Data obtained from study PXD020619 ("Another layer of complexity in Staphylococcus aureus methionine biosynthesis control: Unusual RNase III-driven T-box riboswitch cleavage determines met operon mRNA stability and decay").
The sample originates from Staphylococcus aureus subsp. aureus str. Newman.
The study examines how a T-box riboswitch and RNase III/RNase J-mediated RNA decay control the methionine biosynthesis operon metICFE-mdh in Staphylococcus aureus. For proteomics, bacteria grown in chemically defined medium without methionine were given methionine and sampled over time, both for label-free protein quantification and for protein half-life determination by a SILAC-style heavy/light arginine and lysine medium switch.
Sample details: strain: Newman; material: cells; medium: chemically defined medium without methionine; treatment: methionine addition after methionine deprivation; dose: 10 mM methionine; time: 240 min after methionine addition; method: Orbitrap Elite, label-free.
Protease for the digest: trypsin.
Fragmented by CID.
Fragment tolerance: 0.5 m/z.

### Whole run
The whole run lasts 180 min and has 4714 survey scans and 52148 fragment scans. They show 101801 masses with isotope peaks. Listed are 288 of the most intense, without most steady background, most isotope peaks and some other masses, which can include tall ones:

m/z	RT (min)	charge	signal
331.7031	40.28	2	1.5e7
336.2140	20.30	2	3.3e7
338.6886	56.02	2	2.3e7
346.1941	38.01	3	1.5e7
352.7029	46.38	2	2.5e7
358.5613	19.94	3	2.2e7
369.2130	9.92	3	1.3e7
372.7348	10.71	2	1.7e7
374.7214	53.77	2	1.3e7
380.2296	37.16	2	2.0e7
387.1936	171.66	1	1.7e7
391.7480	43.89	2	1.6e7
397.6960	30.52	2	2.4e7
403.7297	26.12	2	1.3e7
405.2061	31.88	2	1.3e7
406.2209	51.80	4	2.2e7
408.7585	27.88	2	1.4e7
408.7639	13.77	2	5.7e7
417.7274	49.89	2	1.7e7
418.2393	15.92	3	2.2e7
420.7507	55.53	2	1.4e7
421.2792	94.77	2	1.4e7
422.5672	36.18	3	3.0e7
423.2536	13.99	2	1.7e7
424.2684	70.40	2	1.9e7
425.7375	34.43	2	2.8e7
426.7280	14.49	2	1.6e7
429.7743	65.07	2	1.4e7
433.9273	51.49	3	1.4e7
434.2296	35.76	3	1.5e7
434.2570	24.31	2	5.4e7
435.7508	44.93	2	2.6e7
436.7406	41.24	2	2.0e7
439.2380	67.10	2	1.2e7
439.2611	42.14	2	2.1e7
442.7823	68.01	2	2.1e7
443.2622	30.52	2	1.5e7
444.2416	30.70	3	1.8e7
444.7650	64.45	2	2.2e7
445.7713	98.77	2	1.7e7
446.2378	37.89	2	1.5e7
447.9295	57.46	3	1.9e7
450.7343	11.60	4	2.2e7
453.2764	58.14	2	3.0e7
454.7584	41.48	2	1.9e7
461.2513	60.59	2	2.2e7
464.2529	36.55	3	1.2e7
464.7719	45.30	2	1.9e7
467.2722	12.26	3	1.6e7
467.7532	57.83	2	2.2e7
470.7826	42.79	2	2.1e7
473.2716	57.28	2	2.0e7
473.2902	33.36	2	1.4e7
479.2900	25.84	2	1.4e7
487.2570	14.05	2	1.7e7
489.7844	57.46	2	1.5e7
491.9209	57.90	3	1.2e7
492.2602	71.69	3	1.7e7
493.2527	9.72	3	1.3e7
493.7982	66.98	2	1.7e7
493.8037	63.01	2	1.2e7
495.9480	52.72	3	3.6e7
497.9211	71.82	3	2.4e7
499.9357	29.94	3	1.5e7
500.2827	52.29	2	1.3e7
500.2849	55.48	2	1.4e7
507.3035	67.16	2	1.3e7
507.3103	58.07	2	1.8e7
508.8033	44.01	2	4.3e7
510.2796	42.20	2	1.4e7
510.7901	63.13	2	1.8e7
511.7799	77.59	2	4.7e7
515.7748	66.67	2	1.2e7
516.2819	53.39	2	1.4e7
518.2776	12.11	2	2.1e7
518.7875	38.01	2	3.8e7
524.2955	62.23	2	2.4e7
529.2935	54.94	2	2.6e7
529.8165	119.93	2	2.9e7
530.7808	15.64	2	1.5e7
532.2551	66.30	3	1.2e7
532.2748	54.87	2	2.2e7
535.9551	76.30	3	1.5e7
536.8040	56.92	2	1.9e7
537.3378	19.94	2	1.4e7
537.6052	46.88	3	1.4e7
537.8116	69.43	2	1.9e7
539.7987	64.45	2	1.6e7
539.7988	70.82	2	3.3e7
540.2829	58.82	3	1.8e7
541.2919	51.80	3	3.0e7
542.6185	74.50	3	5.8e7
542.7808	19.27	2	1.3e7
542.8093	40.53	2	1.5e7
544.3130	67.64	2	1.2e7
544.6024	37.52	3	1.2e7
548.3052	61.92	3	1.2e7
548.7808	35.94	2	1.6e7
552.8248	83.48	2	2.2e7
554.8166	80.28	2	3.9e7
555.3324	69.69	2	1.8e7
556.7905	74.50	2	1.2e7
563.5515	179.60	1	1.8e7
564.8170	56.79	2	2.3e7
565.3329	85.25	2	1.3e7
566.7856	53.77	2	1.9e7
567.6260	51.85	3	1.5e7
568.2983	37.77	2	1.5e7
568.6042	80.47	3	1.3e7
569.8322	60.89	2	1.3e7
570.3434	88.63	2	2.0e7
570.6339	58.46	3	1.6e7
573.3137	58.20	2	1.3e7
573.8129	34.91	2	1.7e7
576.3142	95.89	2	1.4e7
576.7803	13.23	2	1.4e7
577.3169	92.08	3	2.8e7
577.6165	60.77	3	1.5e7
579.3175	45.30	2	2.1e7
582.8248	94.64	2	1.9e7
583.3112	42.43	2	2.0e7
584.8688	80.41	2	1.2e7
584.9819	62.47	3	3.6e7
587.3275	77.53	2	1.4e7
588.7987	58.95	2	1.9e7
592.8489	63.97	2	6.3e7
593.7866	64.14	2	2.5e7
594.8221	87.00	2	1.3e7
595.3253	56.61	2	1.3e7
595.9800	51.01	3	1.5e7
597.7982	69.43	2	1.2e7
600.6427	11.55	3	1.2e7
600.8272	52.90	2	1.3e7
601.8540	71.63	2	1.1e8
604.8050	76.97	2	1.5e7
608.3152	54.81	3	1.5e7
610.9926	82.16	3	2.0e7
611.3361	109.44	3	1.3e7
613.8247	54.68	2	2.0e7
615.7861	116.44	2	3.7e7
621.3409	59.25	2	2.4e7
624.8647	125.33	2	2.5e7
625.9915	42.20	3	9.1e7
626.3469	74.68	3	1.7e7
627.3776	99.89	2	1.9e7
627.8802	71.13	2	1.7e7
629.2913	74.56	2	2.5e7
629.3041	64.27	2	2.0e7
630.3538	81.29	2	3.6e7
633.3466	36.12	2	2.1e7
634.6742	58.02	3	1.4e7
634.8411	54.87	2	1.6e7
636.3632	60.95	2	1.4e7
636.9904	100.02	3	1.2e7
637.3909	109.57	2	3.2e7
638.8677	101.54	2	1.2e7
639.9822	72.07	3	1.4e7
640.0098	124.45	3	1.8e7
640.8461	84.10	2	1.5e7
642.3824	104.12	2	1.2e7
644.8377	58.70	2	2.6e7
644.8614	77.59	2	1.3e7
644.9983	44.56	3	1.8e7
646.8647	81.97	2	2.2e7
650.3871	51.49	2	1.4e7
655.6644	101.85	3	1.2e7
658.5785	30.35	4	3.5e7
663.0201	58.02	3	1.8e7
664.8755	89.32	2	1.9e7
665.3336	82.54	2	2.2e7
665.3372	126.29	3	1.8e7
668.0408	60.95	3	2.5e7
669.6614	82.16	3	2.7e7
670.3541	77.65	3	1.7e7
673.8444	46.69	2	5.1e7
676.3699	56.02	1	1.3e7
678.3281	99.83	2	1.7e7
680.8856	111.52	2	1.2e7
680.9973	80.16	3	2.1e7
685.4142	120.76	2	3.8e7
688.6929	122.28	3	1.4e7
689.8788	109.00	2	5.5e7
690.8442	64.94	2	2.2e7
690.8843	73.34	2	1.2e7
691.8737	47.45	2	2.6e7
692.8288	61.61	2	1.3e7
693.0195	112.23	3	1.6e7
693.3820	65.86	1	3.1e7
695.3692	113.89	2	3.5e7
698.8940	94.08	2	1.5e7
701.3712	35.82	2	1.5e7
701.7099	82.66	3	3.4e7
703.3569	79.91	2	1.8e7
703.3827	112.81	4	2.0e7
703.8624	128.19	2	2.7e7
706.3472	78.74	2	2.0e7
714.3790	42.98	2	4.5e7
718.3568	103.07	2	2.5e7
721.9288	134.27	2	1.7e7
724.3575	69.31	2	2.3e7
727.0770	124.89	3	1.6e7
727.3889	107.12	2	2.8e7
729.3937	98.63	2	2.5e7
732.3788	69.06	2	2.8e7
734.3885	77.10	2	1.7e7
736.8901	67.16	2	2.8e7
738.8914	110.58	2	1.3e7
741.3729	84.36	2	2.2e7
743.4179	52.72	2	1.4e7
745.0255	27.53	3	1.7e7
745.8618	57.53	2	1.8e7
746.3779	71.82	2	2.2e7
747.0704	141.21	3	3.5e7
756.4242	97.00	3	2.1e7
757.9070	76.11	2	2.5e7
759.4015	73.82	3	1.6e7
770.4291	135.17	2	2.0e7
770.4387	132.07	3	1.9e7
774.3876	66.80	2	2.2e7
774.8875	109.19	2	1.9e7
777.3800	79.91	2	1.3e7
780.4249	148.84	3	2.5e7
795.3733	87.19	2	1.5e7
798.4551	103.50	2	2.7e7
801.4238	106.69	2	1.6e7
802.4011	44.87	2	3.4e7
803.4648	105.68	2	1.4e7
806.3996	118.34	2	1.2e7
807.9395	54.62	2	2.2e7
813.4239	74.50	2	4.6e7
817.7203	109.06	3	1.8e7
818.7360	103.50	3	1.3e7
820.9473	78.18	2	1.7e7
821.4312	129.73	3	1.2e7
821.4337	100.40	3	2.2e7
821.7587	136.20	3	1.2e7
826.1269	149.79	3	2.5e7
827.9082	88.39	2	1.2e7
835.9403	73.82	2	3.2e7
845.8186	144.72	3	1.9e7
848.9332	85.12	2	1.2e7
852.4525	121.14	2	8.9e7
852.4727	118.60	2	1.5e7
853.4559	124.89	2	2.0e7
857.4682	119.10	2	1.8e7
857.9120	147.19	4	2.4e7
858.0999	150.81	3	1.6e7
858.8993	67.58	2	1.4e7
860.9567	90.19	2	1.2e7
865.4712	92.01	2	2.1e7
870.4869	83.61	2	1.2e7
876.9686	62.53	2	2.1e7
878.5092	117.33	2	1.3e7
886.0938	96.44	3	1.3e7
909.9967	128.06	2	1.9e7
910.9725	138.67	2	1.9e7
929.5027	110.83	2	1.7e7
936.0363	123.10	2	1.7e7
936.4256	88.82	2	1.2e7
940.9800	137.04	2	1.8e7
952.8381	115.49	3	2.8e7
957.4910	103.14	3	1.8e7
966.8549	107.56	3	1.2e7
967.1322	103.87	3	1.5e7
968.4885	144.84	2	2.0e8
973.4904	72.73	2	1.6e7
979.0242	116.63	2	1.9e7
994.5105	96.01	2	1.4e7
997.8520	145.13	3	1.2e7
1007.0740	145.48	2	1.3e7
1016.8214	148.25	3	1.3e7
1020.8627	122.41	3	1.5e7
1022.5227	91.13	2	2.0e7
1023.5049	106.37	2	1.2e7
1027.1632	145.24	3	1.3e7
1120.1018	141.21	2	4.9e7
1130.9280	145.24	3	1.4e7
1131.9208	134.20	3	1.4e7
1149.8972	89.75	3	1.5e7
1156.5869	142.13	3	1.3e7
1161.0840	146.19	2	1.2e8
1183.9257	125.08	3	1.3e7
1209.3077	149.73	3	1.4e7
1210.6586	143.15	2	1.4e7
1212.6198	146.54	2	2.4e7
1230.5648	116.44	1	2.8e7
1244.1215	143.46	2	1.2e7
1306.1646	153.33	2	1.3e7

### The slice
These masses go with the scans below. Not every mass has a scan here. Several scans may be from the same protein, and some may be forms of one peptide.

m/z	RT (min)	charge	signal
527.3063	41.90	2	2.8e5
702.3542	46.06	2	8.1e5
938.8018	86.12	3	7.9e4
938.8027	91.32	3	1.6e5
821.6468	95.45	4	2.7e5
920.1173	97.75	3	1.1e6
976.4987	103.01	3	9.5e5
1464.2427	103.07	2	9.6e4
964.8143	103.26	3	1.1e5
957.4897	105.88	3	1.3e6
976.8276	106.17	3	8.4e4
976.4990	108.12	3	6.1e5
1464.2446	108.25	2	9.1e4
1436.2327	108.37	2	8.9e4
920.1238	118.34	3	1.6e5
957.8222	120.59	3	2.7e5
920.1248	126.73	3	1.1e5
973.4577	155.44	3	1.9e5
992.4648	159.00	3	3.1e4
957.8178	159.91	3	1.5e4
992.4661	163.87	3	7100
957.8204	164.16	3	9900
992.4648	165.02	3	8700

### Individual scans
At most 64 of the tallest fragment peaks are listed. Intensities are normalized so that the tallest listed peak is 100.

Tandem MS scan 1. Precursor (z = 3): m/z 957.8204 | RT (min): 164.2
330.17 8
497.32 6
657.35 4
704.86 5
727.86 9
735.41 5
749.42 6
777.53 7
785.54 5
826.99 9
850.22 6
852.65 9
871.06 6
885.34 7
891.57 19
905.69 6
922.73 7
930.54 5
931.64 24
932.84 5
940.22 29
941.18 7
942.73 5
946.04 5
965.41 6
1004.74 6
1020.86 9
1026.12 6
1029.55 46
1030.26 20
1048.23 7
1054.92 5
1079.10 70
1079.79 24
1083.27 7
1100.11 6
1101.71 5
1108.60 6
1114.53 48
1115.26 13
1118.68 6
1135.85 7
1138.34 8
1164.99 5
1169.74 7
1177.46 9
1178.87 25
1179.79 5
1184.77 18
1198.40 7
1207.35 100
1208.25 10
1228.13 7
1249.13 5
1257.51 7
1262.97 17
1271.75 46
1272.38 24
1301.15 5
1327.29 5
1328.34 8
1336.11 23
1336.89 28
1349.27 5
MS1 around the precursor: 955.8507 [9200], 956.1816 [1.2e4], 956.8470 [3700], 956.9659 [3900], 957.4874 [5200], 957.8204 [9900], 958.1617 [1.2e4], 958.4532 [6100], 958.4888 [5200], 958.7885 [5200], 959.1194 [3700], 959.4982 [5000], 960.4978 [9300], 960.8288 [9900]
Best candidate: SLEEGQAVEFEVVEGDRGPQ(deam)AANVVKL
Probability correct: 0.75
Next best: SLEEGQAVEFEVVEGDRGPQAAN(deam)VVKL 0.20
Fragment ions, assuming the first: 330.17 = b3, 727.86 = y14^2+, 777.53 = y15^2+, 826.99 = y16^2+, 891.57 = y17^2+, 1020.86 = y19-H2O^2+ or y19-NH3^2+, 1029.55 = y19^2+, 1079.10 = y20^2+, 1079.79 = b20^2+, 1114.53 = y21^2+, 1115.26 = b21^2+, 1178.87 = y22^2+, 1207.35 = y23^2+, 1262.97 = y24-H2O^2+ or y24-NH3^2+, 1271.75 = y24^2+, 1336.11 = y25^2+

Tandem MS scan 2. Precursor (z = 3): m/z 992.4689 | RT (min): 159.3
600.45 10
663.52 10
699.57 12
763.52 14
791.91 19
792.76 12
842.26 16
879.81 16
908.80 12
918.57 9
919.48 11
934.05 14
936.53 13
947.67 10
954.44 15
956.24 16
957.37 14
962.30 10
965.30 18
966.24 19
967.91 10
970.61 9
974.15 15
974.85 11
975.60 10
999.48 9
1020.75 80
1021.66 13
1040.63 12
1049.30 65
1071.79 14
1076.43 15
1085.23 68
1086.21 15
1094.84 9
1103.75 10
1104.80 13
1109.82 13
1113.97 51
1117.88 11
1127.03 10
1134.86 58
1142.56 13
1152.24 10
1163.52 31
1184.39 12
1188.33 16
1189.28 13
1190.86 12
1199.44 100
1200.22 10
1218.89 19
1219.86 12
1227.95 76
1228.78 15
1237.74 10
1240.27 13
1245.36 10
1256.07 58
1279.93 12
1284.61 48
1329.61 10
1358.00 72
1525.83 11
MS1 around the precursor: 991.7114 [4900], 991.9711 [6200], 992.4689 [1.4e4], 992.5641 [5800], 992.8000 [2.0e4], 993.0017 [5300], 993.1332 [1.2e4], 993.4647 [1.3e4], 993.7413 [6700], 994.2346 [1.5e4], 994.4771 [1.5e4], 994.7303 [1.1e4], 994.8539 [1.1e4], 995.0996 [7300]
Best candidate: none found

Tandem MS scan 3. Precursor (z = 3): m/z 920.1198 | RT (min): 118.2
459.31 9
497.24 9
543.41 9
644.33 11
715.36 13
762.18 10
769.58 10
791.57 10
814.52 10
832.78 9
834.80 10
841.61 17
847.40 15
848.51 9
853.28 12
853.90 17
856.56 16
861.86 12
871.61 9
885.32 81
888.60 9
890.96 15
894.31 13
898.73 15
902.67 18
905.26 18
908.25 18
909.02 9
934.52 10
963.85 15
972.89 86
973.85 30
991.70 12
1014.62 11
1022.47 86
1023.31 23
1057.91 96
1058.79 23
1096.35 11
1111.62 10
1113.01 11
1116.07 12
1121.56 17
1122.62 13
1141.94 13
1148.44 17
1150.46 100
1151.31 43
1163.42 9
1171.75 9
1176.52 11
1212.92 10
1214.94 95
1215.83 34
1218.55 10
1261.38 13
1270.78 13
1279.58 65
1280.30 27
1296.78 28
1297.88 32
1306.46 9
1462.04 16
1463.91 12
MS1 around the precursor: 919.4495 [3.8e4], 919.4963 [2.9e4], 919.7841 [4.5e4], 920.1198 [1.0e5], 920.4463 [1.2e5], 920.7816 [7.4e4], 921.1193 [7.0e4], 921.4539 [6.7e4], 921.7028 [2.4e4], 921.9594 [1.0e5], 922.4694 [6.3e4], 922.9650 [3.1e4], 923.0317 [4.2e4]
Best candidate: SLEEGQAVEFEVVEGDRGPQAAN(deam)VVK
Probability correct: 0.50
Next best: SLEEGQAVEFEVVEGDRGPQ(deam)AANVVK 0.35
Fragment ions, assuming the first: 459.31 = b4, 644.33 = b6, 715.36 = b7, 814.52 = b8, 834.80 = y16^2+, 972.89 = y18^2+, 1022.47 = y19^2+ or y10-H2O, 1057.91 = y20^2+, 1150.46 = y22^2+ or b22^2+, 1214.94 = y23^2+, 1279.58 = y24^2+, 1297.88 = b25-H2O^2+

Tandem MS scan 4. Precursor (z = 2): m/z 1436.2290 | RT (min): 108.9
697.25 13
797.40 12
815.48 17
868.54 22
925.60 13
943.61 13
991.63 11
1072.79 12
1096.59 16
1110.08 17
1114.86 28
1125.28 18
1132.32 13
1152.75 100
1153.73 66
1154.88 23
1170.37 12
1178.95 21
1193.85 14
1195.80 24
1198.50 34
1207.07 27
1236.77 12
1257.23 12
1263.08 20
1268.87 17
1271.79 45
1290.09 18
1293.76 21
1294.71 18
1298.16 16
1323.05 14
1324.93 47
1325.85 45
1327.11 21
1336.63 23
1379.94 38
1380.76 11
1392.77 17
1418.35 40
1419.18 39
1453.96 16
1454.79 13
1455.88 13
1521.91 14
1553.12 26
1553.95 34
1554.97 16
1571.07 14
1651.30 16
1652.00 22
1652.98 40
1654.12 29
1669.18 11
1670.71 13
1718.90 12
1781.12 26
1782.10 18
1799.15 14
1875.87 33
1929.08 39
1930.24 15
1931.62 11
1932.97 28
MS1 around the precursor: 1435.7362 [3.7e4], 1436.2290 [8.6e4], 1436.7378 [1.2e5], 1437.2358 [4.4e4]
Best candidate: SLEEGQAVEFEVVEGDRGPQ(deam)AANVVKL
Probability correct: 0.55
Next best: SLEEGQAVEFEVVEGDRGPQAAN(deam)VVKL 0.25
Fragment ions, assuming the first: 797.40 = b8-NH3, 925.60 = b9-H2O, 943.61 = b9, 1114.86 = y21^2+, 1178.95 = y22^2+, 1257.23 = b24^2+, 1268.87 = y12, 1271.79 = y24^2+, 1392.77 = y26^2+, 1454.79 = y14, 1455.88 = y14 isotope, 1553.95 = y15, 1554.97 = y15 isotope, 1652.98 = y16, 1654.12 = y16 isotope, 1718.90 = b16, 1929.08 = y18, 1930.24 = y18 isotope

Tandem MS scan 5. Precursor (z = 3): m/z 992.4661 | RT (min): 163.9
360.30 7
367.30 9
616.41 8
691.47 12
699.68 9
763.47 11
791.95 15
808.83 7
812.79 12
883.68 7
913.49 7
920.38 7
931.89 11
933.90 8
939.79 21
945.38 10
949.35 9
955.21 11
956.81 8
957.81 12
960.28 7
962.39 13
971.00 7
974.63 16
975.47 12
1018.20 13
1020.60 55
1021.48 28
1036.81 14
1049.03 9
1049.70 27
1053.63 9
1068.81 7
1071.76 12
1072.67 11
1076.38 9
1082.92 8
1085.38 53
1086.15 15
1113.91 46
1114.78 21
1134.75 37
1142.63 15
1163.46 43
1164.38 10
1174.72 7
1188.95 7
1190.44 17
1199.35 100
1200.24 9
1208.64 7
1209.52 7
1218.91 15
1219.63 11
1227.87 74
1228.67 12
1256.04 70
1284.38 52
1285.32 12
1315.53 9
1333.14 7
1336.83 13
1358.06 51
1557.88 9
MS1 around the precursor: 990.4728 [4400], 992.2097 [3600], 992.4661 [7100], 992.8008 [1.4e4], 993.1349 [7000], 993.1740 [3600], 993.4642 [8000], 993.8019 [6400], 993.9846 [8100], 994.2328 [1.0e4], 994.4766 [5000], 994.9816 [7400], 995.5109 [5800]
Best candidate: unassigned

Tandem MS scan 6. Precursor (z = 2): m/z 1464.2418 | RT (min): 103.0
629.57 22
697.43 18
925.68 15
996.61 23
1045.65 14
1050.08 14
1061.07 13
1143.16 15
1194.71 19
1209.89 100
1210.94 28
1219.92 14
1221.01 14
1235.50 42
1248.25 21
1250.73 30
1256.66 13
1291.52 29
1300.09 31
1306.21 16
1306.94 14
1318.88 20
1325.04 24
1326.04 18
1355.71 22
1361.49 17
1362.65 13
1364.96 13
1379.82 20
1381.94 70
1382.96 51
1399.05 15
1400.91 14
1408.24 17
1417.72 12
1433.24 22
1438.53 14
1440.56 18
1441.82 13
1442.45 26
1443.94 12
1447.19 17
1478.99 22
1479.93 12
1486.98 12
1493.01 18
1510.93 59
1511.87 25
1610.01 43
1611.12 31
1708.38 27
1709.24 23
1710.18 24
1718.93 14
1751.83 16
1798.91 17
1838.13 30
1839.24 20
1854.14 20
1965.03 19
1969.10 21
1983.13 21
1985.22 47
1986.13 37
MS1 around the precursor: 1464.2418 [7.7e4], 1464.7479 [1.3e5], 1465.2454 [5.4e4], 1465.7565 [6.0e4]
Best candidate: SLEEGQAVEFEVVEGDRGPQAANVVK(cam)L
Probability correct: 0.85
Fragment ions: 629.57 = y5, 697.43 = b7-H2O, 925.68 = b9-H2O, 996.61 = y9, 1209.89 = y11, 1210.94 = y11 isotope, 1235.50 = y23^2+, 1300.09 = y24^2+, 1318.88 = b12, 1381.94 = y13, 1382.96 = y13 isotope, 1399.05 = b26^2+, 1400.91 = b13-NH3, 1417.72 = b13, 1510.93 = y14, 1511.87 = y14 isotope, 1610.01 = y15, 1611.12 = y15 isotope, 1718.93 = b16, 1838.13 = y17, 1839.24 = y17 isotope, 1985.22 = y18, 1986.13 = y18 isotope

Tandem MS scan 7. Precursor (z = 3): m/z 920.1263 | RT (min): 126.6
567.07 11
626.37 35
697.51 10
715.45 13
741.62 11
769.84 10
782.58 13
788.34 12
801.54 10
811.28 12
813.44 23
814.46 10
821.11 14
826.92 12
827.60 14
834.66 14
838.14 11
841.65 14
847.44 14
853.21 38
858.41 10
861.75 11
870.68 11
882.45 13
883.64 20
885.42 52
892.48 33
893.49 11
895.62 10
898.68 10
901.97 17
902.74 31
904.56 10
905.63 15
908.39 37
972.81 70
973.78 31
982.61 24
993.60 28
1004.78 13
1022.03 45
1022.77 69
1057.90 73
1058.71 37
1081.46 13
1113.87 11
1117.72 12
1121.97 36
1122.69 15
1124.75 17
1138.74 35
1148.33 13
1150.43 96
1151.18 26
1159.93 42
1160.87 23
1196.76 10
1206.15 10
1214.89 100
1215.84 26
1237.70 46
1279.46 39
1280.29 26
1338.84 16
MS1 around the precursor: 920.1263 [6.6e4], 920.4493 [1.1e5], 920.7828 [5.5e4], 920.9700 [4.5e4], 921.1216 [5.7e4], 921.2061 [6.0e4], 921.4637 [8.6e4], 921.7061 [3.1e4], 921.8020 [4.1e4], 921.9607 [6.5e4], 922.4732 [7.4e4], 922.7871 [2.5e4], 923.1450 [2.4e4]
Best candidate: SLEEGQAVEFEVVEGDRGPQAAN(deam)VVK
Probability correct: 0.40
Next best: SLEEGQAVEFEVVEGDRGPQAANVVK isolated at M+1 0.20; SLEEGQAVEFEVVEGDRGPQ(deam)AANVVK 0.20
Fragment ions, assuming the first: 715.45 = b7, 827.60 = y8, 908.39 = y17^2+, 972.81 = y18^2+, 1022.77 = y19^2+, 1057.90 = y20^2+, 1121.97 = y21^2+, 1150.43 = b22^2+ or y22^2+, 1214.89 = y23^2+, 1279.46 = y24^2+

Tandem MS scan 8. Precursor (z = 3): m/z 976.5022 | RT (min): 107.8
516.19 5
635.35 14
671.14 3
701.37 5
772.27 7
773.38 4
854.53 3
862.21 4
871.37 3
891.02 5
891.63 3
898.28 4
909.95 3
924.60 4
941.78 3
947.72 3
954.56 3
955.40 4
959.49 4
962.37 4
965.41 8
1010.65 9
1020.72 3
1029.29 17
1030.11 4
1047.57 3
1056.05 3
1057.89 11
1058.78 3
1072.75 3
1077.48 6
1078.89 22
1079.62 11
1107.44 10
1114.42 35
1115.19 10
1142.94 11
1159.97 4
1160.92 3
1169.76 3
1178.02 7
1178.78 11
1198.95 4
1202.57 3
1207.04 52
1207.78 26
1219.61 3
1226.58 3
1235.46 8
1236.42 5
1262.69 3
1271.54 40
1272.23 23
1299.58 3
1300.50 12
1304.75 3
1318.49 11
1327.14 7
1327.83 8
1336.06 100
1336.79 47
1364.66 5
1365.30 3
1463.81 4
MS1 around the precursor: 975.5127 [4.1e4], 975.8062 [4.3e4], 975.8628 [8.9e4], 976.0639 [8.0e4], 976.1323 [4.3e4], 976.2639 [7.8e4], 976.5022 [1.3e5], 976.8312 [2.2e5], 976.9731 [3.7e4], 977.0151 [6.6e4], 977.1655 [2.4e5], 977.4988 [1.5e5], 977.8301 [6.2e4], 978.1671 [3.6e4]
Best candidate: (cam)-SLEEGQAVEFEVVEGDRGPQAANVVKL
Probability correct: 0.35
Fragment ions: 516.19 = b4, 701.37 = b6, 772.27 = b7, 773.38 = b7 isotope, 871.37 = b8, 1029.29 = y19^2+, 1078.89 = y20^2+, 1107.44 = b20^2+, 1114.42 = y21^2+, 1142.94 = b21^2+, 1178.78 = b22^2+, 1207.04 = y23^2+, 1271.54 = y24^2+, 1336.06 = y25^2+

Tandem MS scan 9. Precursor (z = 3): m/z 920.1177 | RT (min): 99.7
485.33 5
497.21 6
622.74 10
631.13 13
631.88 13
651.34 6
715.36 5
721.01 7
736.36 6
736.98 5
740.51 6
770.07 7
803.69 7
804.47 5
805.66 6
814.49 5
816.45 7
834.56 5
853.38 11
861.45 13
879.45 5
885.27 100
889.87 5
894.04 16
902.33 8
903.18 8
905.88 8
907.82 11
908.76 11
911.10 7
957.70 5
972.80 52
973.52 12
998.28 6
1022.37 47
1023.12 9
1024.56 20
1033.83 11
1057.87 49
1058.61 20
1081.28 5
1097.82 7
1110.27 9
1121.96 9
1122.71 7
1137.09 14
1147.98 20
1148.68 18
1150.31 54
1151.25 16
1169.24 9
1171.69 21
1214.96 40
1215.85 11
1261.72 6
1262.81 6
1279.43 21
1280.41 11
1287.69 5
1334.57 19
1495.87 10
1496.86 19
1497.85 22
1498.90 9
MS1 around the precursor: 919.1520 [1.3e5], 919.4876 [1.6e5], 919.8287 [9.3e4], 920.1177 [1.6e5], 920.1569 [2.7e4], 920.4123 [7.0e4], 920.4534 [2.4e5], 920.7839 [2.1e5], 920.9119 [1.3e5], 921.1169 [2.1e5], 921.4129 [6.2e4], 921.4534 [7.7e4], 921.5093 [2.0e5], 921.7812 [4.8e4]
Best candidate: SLEEGQAVEFEVVEGDRGPQAAN(deam)VVK
Probability correct: 0.55
Next best: SLEEGQAVEFEVVEGDRGPQ(deam)AANVVK 0.25
Fragment ions, assuming the first: 715.36 = b7, 721.01 = y14^2+, 814.49 = b8, 972.80 = y18^2+, 1022.37 = y19^2+, 1057.87 = y20^2+, 1121.96 = y21^2+, 1150.31 = b22^2+, 1214.96 = y23^2+, 1279.43 = y24^2+

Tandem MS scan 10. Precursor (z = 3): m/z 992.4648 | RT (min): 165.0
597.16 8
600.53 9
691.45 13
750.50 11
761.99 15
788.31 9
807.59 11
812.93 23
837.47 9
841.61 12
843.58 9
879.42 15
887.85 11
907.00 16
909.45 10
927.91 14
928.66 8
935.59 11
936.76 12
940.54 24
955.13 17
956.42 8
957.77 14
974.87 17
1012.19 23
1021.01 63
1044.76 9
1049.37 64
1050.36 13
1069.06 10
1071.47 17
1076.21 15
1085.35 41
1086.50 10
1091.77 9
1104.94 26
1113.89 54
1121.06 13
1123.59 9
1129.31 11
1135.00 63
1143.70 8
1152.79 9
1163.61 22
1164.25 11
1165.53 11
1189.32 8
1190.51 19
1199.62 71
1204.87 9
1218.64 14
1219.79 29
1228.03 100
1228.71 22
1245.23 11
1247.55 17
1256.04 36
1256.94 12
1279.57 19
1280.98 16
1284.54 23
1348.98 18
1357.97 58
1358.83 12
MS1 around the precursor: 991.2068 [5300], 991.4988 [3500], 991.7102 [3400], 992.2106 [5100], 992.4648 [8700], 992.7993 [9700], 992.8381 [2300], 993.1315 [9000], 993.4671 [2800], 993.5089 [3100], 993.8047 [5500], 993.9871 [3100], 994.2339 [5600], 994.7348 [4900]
Best candidate: GFGFIEVEGE(cam)NDVFVHFSAINQDGYK
Probability correct: 0.15
Next best: GFGFIEVEGEND(cam)VFVHFSAINQDGYK 0.10; (cam)-GFGFIEVEGENDVFVHFSAINQDGYK 0.05
Fragment ions, assuming the first: 750.50 = b7, 837.47 = y7, 879.42 = b8, 1049.37 = y18^2+, 1113.89 = y19^2+, 1218.64 = b11-H2O or y21-H2O^2+, 1228.03 = y21^2+, 1247.55 = b22^2+, 1279.57 = y11, 1357.97 = y23^2+

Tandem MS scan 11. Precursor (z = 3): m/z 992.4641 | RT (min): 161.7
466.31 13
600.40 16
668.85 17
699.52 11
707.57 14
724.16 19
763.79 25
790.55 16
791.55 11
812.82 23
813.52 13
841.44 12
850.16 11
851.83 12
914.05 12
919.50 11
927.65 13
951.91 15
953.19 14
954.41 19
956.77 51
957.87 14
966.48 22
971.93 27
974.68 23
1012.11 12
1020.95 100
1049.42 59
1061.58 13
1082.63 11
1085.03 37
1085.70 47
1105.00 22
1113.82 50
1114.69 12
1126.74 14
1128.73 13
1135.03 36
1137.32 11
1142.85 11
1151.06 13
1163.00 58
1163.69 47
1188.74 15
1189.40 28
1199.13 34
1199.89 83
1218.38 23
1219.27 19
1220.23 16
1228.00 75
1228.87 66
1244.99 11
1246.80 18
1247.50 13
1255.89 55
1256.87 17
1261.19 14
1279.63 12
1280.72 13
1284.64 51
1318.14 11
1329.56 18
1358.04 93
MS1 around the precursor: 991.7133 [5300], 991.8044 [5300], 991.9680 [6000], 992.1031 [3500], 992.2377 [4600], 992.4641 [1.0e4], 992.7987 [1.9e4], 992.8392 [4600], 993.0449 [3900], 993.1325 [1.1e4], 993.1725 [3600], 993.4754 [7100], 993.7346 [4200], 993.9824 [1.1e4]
Best candidate: (cam)-GFGFIEVEGENDVFVHFSAINQDGYK
Probability correct: 0.55
Fragment ions: 466.31 = b4, 763.79 = y13^2+, 790.55 = b14-H2O^2+, 812.82 = y14^2+, 927.65 = y16^2+, 1020.95 = y18^2+, 1085.03 = y19^2+, 1126.74 = b20^2+, 1135.03 = y20^2+, 1199.13 = y21^2+, 1247.50 = b22^2+, 1255.89 = y22^2+, 1279.63 = y11, 1329.56 = y23^2+, 1358.04 = y24^2+

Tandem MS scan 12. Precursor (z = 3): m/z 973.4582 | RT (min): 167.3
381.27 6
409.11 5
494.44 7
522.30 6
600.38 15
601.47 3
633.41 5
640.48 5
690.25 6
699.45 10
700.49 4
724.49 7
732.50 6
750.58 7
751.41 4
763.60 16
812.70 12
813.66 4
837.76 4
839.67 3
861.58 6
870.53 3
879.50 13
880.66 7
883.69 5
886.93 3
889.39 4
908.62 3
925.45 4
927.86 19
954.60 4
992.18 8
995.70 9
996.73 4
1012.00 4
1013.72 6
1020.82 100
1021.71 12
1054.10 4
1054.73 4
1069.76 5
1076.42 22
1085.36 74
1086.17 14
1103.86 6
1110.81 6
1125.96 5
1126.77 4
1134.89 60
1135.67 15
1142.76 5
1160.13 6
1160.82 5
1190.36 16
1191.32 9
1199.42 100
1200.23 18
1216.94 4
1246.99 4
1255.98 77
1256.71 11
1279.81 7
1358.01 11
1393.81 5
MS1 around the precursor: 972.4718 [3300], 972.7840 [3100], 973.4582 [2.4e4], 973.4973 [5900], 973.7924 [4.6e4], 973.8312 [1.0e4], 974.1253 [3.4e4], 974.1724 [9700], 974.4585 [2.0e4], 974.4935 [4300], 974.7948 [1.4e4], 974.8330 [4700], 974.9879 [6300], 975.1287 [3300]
Best candidate: GFGFIEVEGENDVFVHFSAINQDGYK
Probability correct: 0.99
Fragment ions: 522.30 = b5, 633.41 = b6-H2O, 640.48 = y11^2+, 724.49 = y6, 732.50 = b7-H2O, 750.58 = b7, 751.41 = b7 isotope, 763.60 = y13^2+, 870.53 = y15^2+, 879.50 = b8, 880.66 = b8 isotope, 908.62 = y8, 927.86 = y16^2+, 992.18 = y17^2+, 995.70 = y9, 996.73 = y9 isotope, 1020.82 = y18^2+, 1076.42 = y19-H2O^2+, 1085.36 = y19^2+, 1134.89 = y20^2+, 1142.76 = y10, 1190.36 = y21-H2O^2+, 1199.42 = y21^2+, 1255.98 = y22^2+, 1279.81 = y11, 1358.01 = y24^2+, 1393.81 = b13

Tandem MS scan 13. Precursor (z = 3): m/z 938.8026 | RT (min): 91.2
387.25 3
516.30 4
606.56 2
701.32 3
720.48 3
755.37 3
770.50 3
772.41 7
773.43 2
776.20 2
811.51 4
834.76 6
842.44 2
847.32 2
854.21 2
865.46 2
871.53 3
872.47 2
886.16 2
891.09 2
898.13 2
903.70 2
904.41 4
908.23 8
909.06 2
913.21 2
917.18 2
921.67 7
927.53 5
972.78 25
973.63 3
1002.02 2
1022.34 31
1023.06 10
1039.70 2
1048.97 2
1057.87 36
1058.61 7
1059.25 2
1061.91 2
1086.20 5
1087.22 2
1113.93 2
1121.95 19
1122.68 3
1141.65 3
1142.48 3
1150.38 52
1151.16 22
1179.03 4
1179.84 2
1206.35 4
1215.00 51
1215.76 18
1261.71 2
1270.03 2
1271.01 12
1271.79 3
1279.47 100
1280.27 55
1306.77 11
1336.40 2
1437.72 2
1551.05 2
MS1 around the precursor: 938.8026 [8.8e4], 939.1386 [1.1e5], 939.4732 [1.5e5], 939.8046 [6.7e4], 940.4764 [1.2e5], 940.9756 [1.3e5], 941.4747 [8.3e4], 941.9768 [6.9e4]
Best candidate: (cam)-SLEEGQAVEFEVVEGDRGPQAANVVK
Probability correct: 0.65
Fragment ions: 387.25 = b3, 516.30 = b4, 606.56 = y12^2+, 701.32 = b6, 720.48 = y14^2+, 755.37 = b7-NH3, 772.41 = b7, 773.43 = b7 isotope, 834.76 = y16^2+, 865.46 = y9-H2O, 871.53 = b8, 872.47 = b8 isotope, 908.23 = y17^2+, 972.78 = y18^2+, 1022.34 = y19^2+, 1039.70 = y10, 1057.87 = y20^2+, 1121.95 = y21^2+, 1150.38 = y22^2+, 1215.00 = y23^2+, 1271.01 = y24-NH3^2+, 1279.47 = y24^2+

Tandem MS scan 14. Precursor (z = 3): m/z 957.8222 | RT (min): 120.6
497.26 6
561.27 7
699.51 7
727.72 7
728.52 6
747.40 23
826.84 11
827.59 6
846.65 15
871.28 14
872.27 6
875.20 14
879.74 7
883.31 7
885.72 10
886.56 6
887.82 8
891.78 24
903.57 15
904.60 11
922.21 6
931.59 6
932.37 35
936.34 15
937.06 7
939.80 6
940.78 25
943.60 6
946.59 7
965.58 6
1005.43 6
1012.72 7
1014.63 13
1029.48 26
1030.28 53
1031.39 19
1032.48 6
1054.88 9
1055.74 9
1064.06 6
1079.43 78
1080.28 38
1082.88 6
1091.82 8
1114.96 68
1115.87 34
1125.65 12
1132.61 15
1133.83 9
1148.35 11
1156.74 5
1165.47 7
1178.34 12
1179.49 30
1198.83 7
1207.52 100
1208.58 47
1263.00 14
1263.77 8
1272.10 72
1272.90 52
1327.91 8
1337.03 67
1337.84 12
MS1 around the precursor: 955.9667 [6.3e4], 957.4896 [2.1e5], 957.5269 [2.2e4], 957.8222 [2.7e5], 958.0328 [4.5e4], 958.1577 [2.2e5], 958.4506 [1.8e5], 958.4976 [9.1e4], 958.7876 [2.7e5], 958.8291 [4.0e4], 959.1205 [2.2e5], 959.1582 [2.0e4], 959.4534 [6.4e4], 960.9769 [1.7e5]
Best candidate: SLEEGQAVEFEVVEGDRGPQAAN(deam)VVKL
Probability correct: 0.35
Next best: SLEEGQAVEFEVVEGDRGPQ(deam)AANVVKL 0.15
Fragment ions, assuming the first: 826.84 = y16^2+, 891.78 = y17^2+, 940.78 = y9, 943.60 = b9, 1029.48 = y19^2+, 1079.43 = y20^2+ or b20^2+, 1114.96 = y21^2+ or b21^2+, 1207.52 = b23^2+ or y23^2+, 1272.10 = y24^2+

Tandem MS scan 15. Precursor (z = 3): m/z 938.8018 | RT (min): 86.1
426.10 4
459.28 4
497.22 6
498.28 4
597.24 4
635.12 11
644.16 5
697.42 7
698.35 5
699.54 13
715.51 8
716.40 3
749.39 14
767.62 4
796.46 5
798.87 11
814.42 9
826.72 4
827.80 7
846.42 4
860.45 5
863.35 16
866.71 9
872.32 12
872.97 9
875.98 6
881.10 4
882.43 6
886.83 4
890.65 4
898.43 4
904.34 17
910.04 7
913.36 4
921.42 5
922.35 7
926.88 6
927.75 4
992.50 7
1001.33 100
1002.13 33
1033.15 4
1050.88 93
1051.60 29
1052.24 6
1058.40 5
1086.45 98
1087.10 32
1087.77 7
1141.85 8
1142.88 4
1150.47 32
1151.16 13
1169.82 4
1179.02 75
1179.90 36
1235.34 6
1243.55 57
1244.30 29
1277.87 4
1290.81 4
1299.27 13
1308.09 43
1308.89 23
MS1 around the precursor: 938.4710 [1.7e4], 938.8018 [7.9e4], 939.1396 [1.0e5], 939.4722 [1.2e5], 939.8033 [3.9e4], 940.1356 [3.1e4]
Best candidate: SLEEGQAVEFEVVEGD(cam)RGPQAANVVK
Probability correct: 0.50
Next best: SLEEGQAVEFEVVE(cam)GDRGPQAANVVK 0.15
Fragment ions, assuming the first: 635.12 = y12^2+, 644.16 = b6, 699.54 = y13^2+, 715.51 = b7, 716.40 = b7 isotope, 749.39 = y14^2+, 796.46 = b8-H2O, 798.87 = y15^2+, 814.42 = b8, 863.35 = y16^2+, 872.32 = y24^3+, 1001.33 = y18^2+, 1050.88 = y19^2+, 1086.45 = y20^2+, 1150.47 = y21^2+, 1179.02 = y22^2+ or b22^2+, 1243.55 = y23^2+, 1308.09 = y24^2+

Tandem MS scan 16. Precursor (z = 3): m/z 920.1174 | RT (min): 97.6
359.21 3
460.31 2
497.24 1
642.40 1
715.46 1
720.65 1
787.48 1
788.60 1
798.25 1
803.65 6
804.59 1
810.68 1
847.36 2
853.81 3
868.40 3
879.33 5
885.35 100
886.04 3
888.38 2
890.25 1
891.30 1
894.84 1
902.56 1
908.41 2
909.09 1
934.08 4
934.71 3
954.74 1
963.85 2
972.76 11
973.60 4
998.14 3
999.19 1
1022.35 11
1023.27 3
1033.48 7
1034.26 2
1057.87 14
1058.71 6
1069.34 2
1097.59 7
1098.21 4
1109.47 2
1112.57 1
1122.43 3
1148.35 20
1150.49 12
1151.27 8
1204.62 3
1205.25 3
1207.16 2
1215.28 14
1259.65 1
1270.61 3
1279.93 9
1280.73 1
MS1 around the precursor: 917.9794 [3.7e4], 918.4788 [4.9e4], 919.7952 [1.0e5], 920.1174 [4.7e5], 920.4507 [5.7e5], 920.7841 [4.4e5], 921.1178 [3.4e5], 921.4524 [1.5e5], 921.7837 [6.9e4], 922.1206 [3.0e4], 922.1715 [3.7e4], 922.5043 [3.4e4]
Best candidate: SLEEGQAVEFEVVEGDRGPQAAN(deam)VVK
Probability correct: 0.70
Next best: SLEEGQAVEFEVVEGDRGPQ(deam)AANVVK 0.10
Fragment ions, assuming the first: 885.35 = y25-H2O^3+, 908.41 = y17^2+, 972.76 = y18^2+, 1022.35 = y19^2+, 1057.87 = y20^2+, 1122.43 = y21^2+, 1150.49 = y22^2+ or b22^2+, 1215.28 = y23^2+, 1270.61 = y24-H2O^2+, 1279.93 = y24^2+

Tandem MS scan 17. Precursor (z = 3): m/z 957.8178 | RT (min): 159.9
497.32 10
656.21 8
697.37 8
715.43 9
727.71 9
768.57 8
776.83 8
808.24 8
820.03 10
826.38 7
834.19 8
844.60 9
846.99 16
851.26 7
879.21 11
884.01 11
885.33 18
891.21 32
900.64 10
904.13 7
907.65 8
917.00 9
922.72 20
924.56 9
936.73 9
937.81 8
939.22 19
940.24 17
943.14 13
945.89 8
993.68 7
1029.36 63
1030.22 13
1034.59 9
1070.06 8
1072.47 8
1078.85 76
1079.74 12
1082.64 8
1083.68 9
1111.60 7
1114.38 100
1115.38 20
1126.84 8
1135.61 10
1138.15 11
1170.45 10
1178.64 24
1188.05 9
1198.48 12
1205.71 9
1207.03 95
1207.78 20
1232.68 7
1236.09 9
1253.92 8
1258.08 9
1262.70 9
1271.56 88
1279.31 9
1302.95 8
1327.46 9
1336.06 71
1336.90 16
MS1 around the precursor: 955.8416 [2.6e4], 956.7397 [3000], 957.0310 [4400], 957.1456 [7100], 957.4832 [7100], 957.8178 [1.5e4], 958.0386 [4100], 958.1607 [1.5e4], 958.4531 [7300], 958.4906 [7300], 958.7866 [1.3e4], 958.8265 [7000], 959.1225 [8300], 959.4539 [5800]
Best candidate: SLEEGQAVEFEVVEGDRGPQ(deam)AANVVKL
Probability correct: 0.50
Next best: SLEEGQAVEFEVVEGDRGPQAAN(deam)VVKL 0.35
Fragment ions, assuming the first: 715.43 = b7, 768.57 = y15-H2O^2+, 826.38 = y8-NH3, 891.21 = y25^3+ or y17^2+, 1029.36 = y19^2+, 1070.06 = y20-H2O^2+, 1072.47 = b10-H2O, 1078.85 = y20^2+, 1114.38 = y21^2+, 1135.61 = y11-H2O, 1178.64 = y22^2+, 1207.03 = y23^2+, 1207.78 = b23^2+, 1271.56 = y24^2+, 1336.06 = y25^2+

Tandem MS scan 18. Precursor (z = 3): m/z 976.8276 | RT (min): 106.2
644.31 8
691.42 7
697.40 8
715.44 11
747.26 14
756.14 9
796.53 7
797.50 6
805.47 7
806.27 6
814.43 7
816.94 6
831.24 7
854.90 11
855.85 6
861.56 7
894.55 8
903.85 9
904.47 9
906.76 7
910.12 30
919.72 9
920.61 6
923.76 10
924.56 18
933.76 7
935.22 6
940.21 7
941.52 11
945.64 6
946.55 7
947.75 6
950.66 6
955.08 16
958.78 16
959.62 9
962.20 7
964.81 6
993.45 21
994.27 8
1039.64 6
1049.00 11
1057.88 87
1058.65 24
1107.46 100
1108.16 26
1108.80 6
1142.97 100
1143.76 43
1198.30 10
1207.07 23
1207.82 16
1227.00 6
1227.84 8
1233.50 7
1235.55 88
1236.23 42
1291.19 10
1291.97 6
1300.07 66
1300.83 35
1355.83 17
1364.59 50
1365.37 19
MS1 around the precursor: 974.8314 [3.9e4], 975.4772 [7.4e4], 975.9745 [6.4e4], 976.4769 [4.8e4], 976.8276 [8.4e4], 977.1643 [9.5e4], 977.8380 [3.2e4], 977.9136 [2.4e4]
Best candidate: unassigned

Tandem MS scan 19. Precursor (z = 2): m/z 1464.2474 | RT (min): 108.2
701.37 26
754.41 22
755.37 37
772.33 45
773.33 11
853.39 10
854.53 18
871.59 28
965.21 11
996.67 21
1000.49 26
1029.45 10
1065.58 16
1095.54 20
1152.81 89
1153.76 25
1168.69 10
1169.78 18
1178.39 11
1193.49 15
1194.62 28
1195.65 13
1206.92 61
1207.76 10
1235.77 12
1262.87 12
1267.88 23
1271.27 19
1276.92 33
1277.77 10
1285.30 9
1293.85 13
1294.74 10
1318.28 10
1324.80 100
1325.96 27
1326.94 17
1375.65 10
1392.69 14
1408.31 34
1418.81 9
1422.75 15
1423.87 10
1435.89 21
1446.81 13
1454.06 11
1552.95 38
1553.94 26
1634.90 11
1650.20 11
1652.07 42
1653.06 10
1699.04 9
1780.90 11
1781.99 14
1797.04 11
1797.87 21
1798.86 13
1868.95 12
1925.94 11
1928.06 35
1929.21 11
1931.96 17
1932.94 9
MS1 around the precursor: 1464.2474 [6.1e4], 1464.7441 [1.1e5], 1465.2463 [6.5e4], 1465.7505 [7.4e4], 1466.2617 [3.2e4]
Best candidate: (cam)-SLEEGQAVEFEVVEGDRGPQAANVVKL
Probability correct: 0.75
Next best: SLE(cam)EGQAVEFEVVEGDRGPQAANVVKL 0.10
Fragment ions, assuming the first: 701.37 = b6, 754.41 = b7-H2O, 755.37 = b7-NH3, 772.33 = b7, 773.33 = b7 isotope, 853.39 = b8-H2O, 854.53 = b8-NH3, 871.59 = b8, 996.67 = y10, 1000.49 = b9, 1029.45 = y19^2+, 1152.81 = y11, 1153.76 = y11 isotope, 1178.39 = y22^2+, 1206.92 = y23^2+, 1267.88 = y12, 1271.27 = y24^2+, 1276.92 = b11, 1277.77 = b11 isotope, 1324.80 = y13, 1325.96 = y13 isotope, 1375.65 = b12, 1435.89 = y14-H2O, 1454.06 = y14, 1552.95 = y15, 1553.94 = y15 isotope, 1634.90 = y16-NH3, 1652.07 = y16, 1653.06 = y16 isotope, 1780.90 = y17, 1781.99 = y17 isotope, 1928.06 = y18, 1929.21 = y18 isotope, 1931.96 = b17, 1932.94 = b17 isotope

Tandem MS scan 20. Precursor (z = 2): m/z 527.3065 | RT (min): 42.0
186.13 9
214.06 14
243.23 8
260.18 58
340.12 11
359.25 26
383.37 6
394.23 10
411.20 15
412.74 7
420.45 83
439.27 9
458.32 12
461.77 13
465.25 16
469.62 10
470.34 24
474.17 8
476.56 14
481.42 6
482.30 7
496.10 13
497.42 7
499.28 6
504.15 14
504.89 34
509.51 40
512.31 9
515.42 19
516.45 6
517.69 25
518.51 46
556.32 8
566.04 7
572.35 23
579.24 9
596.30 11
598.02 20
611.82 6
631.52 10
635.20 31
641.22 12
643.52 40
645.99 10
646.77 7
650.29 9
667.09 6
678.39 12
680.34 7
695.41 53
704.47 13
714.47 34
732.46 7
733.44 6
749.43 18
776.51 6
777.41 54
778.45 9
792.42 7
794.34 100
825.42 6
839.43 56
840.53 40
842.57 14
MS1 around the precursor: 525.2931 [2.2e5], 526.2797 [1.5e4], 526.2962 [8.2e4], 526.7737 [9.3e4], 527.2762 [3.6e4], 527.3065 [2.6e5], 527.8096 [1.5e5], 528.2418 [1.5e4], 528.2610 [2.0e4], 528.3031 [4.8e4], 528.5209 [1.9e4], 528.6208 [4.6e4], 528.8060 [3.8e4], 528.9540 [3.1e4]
Best candidate: (cam)-GPQAANVVKL
Probability correct: 0.60
Fragment ions: 260.18 = y2, 340.12 = b3, 359.25 = y3, 394.23 = b4-NH3, 411.20 = b4, 458.32 = y4, 465.25 = b5-NH3, 470.34 = y9^2+, 482.30 = b5, 518.51 = prec-H2O^2+, 572.35 = y5, 579.24 = b6-NH3, 596.30 = b6, 643.52 = y6, 678.39 = b7-NH3, 695.41 = b7, 714.47 = y7, 776.51 = b8-H2O, 777.41 = b8-NH3, 778.45 = b8-NH3 isotope, 794.34 = b8, 825.42 = y8-NH3, 842.57 = y8

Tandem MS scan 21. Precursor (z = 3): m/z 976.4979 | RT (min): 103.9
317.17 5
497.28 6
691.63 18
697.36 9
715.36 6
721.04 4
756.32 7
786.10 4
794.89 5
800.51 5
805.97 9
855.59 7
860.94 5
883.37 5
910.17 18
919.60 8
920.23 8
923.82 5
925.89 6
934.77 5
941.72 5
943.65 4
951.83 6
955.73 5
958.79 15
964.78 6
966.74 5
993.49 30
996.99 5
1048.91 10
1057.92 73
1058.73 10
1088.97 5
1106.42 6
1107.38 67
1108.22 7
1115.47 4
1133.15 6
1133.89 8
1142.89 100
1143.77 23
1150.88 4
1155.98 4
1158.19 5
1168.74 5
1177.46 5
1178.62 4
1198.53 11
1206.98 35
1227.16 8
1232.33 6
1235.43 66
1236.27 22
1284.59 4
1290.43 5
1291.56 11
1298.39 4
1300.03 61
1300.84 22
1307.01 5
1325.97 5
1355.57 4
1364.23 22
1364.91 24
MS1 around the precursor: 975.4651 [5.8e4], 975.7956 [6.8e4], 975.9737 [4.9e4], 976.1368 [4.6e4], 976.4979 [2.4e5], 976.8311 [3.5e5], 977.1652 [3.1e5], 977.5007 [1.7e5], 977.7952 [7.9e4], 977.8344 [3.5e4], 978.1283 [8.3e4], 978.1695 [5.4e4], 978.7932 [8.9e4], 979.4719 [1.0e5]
Best candidate: SLEEGQAVEFEVVEGDRGPQAANVVK(cam)L
Probability correct: 0.35
Next best: SLEEGQAVEFEVVEGD(cam)RGPQAANVVKL 0.30
Fragment ions, assuming the first: 317.17 = y2, 691.63 = y13^2+, 697.36 = b7-H2O, 715.36 = b7, 910.17 = y25^3+, 919.60 = y17^2+, 966.74 = b18^2+, 993.49 = y18^2+, 1048.91 = y19-H2O^2+ or y19-NH3^2+, 1057.92 = y19^2+, 1107.38 = y20^2+, 1133.89 = y21-H2O^2+, 1142.89 = y21^2+, 1206.98 = y22^2+ or b23^2+, 1235.43 = y23^2+, 1300.03 = y24^2+, 1364.23 = y25^2+

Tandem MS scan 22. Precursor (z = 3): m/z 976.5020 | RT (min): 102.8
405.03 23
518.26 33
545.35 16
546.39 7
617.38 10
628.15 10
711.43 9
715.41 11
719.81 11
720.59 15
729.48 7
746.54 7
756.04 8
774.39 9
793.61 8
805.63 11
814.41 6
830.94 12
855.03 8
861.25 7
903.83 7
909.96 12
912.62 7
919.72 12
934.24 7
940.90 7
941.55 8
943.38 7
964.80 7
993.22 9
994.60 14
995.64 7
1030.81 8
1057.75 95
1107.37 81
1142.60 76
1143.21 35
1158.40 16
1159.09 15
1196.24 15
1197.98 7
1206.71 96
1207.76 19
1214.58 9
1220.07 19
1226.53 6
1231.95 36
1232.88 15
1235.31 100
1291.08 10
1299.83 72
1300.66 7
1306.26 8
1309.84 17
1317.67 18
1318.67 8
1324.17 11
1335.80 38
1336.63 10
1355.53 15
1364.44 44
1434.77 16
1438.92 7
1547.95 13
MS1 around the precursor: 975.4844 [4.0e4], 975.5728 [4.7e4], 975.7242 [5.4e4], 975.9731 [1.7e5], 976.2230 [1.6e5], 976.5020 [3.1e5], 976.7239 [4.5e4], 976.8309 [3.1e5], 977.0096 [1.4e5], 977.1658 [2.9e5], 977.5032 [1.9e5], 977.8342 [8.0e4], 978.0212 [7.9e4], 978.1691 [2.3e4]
Best candidate: unassigned

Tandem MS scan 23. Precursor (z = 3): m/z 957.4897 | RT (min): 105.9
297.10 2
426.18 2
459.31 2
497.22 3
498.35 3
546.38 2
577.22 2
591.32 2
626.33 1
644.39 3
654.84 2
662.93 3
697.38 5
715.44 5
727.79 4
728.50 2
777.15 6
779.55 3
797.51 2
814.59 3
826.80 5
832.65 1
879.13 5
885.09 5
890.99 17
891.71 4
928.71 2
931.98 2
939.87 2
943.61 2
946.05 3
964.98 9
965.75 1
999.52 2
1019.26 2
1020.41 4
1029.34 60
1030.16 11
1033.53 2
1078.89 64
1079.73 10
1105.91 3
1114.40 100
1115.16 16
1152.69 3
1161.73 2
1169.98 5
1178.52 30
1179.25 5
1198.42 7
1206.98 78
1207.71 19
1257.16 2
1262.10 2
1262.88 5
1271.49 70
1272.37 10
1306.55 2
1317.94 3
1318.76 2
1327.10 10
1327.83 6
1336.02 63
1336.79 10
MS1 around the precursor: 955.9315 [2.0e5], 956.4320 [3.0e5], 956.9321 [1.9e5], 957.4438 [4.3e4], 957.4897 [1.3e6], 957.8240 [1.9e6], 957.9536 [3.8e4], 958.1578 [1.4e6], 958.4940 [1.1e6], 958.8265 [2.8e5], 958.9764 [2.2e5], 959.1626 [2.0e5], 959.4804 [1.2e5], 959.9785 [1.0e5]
Best candidate: SLEEGQAVEFEVVEGDRGPQAANVVKL
Probability correct: 0.99
Fragment ions: 459.31 = b4, 644.39 = b6, 662.93 = y13^2+, 715.44 = b7, 777.15 = y15^2+, 814.59 = b8, 826.80 = y16^2+, 890.99 = y17^2+ or y25^3+, 943.61 = b9, 964.98 = y18^2+, 1029.34 = y19^2+, 1078.89 = y20^2+ or b20^2+, 1114.40 = y21^2+ or b21^2+, 1152.69 = y11, 1178.52 = y22^2+, 1206.98 = y23^2+ or b23^2+, 1271.49 = y24^2+, 1327.10 = y25-H2O^2+ or y25-NH3^2+, 1336.02 = y25^2+

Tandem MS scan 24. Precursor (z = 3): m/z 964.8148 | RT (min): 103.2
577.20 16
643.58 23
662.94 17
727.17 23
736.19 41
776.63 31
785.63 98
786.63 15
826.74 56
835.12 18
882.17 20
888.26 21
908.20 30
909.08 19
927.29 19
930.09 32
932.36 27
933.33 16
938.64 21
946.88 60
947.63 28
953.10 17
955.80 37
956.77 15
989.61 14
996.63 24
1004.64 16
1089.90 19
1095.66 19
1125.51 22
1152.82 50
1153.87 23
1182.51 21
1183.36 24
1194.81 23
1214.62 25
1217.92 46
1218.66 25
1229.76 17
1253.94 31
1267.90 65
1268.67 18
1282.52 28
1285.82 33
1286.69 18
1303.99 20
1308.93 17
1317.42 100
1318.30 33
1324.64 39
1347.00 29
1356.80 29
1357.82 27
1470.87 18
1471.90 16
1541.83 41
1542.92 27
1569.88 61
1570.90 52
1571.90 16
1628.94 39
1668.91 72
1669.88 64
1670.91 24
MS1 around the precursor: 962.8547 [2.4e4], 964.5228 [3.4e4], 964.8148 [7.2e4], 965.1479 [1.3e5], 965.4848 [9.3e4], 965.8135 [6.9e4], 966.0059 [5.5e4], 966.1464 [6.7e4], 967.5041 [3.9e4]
Against scan 23, this peptide measures about 21.98 Da heavier. Shared peaks include scan 23's y11, y13^2+ and y16^2+. Moved by the same mass, divided by the ion's charge: scan 23's y24^2+ to 1282.52, y25^2+ to 1347.00.
Best candidate: SLEEGQAVEFEVVEGDRGPQAANVVKL + a sodium ion in place of a proton (+21.982 Da) (site open)
Probability correct: 0.90
Fragment ions: 577.20 = y11^2+, 643.58 = y6, 662.94 = y13^2+, 826.74 = y16^2+, 996.63 = y10, 1089.90 = y20^2+, 1095.66 = b10-NH3, 1125.51 = y21^2+ or b21^2+, 1152.82 = y11, 1153.87 = y11 isotope, 1217.92 = y23^2+, 1267.90 = y12 or b24^2+, 1282.52 = y24^2+, 1317.42 = b25^2+, 1324.64 = y13, 1347.00 = y25^2+

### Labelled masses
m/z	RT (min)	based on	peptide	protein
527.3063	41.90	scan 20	(cam)-GPQAANVVKL (uncertain)	cspA, if the peptide is right
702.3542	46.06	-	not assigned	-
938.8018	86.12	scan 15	SLEEGQAVEFEVVEGD(cam)RGPQAANVVK (uncertain)	cspA, if the peptide is right
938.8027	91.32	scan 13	(cam)-SLEEGQAVEFEVVEGDRGPQAANVVK (uncertain)	cspA, if the peptide is right
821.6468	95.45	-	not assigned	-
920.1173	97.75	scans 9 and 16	SLEEGQAVEFEVVEGDRGPQAAN(deam)VVK (uncertain)	cspA, if the peptide is right
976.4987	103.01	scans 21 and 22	SLEEGQAVEFEVVEGDRGPQAANVVK(cam)L (only a guess)	cspA, if the peptide is right
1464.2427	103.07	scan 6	SLEEGQAVEFEVVEGDRGPQAANVVK(cam)L	cspA
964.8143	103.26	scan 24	SLEEGQAVEFEVVEGDRGPQAANVVKL + a sodium ion in place of a proton (+21.982 Da) (site open)	cspA
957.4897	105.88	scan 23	SLEEGQAVEFEVVEGDRGPQAANVVKL	cspA
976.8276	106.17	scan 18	not assigned	-
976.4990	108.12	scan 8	(cam)-SLEEGQAVEFEVVEGDRGPQAANVVKL (only a guess)	cspA, if the peptide is right
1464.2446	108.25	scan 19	(cam)-SLEEGQAVEFEVVEGDRGPQAANVVKL (site uncertain)	cspA
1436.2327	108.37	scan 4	SLEEGQAVEFEVVEGDRGPQ(deam)AANVVKL (uncertain)	cspA, if the peptide is right
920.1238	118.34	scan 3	SLEEGQAVEFEVVEGDRGPQAAN(deam)VVK (site uncertain)	cspA
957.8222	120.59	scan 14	SLEEGQAVEFEVVEGDRGPQAAN(deam)VVKL (only a guess)	cspA, if the peptide is right
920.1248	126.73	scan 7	SLEEGQAVEFEVVEGDRGPQAAN(deam)VVK (only a guess)	cspA, if the peptide is right
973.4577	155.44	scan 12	GFGFIEVEGENDVFVHFSAINQDGYK	cspA
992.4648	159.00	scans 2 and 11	(cam)-GFGFIEVEGENDVFVHFSAINQDGYK (uncertain)	cspA, if the peptide is right
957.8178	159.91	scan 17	SLEEGQAVEFEVVEGDRGPQ(deam)AANVVKL (site uncertain)	cspA
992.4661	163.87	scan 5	not assigned	-
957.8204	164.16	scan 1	SLEEGQAVEFEVVEGDRGPQ(deam)AANVVKL (site uncertain)	cspA
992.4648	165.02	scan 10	GFGFIEVEGE(cam)NDVFVHFSAINQDGYK (only a guess)	cspA, if the peptide is right

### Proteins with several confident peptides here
- Scans 1, 3, 6, 12, 17, 19, 23 and 24: 3 peptides of Cold shock protein CspA (cspA, Q7A2R8). These scans cover residues 14-66 of its 66 residues. Scans 4, 7, 8, 9, 10, 11, 13, 14, 15, 16, 20 and 21 may belong here too.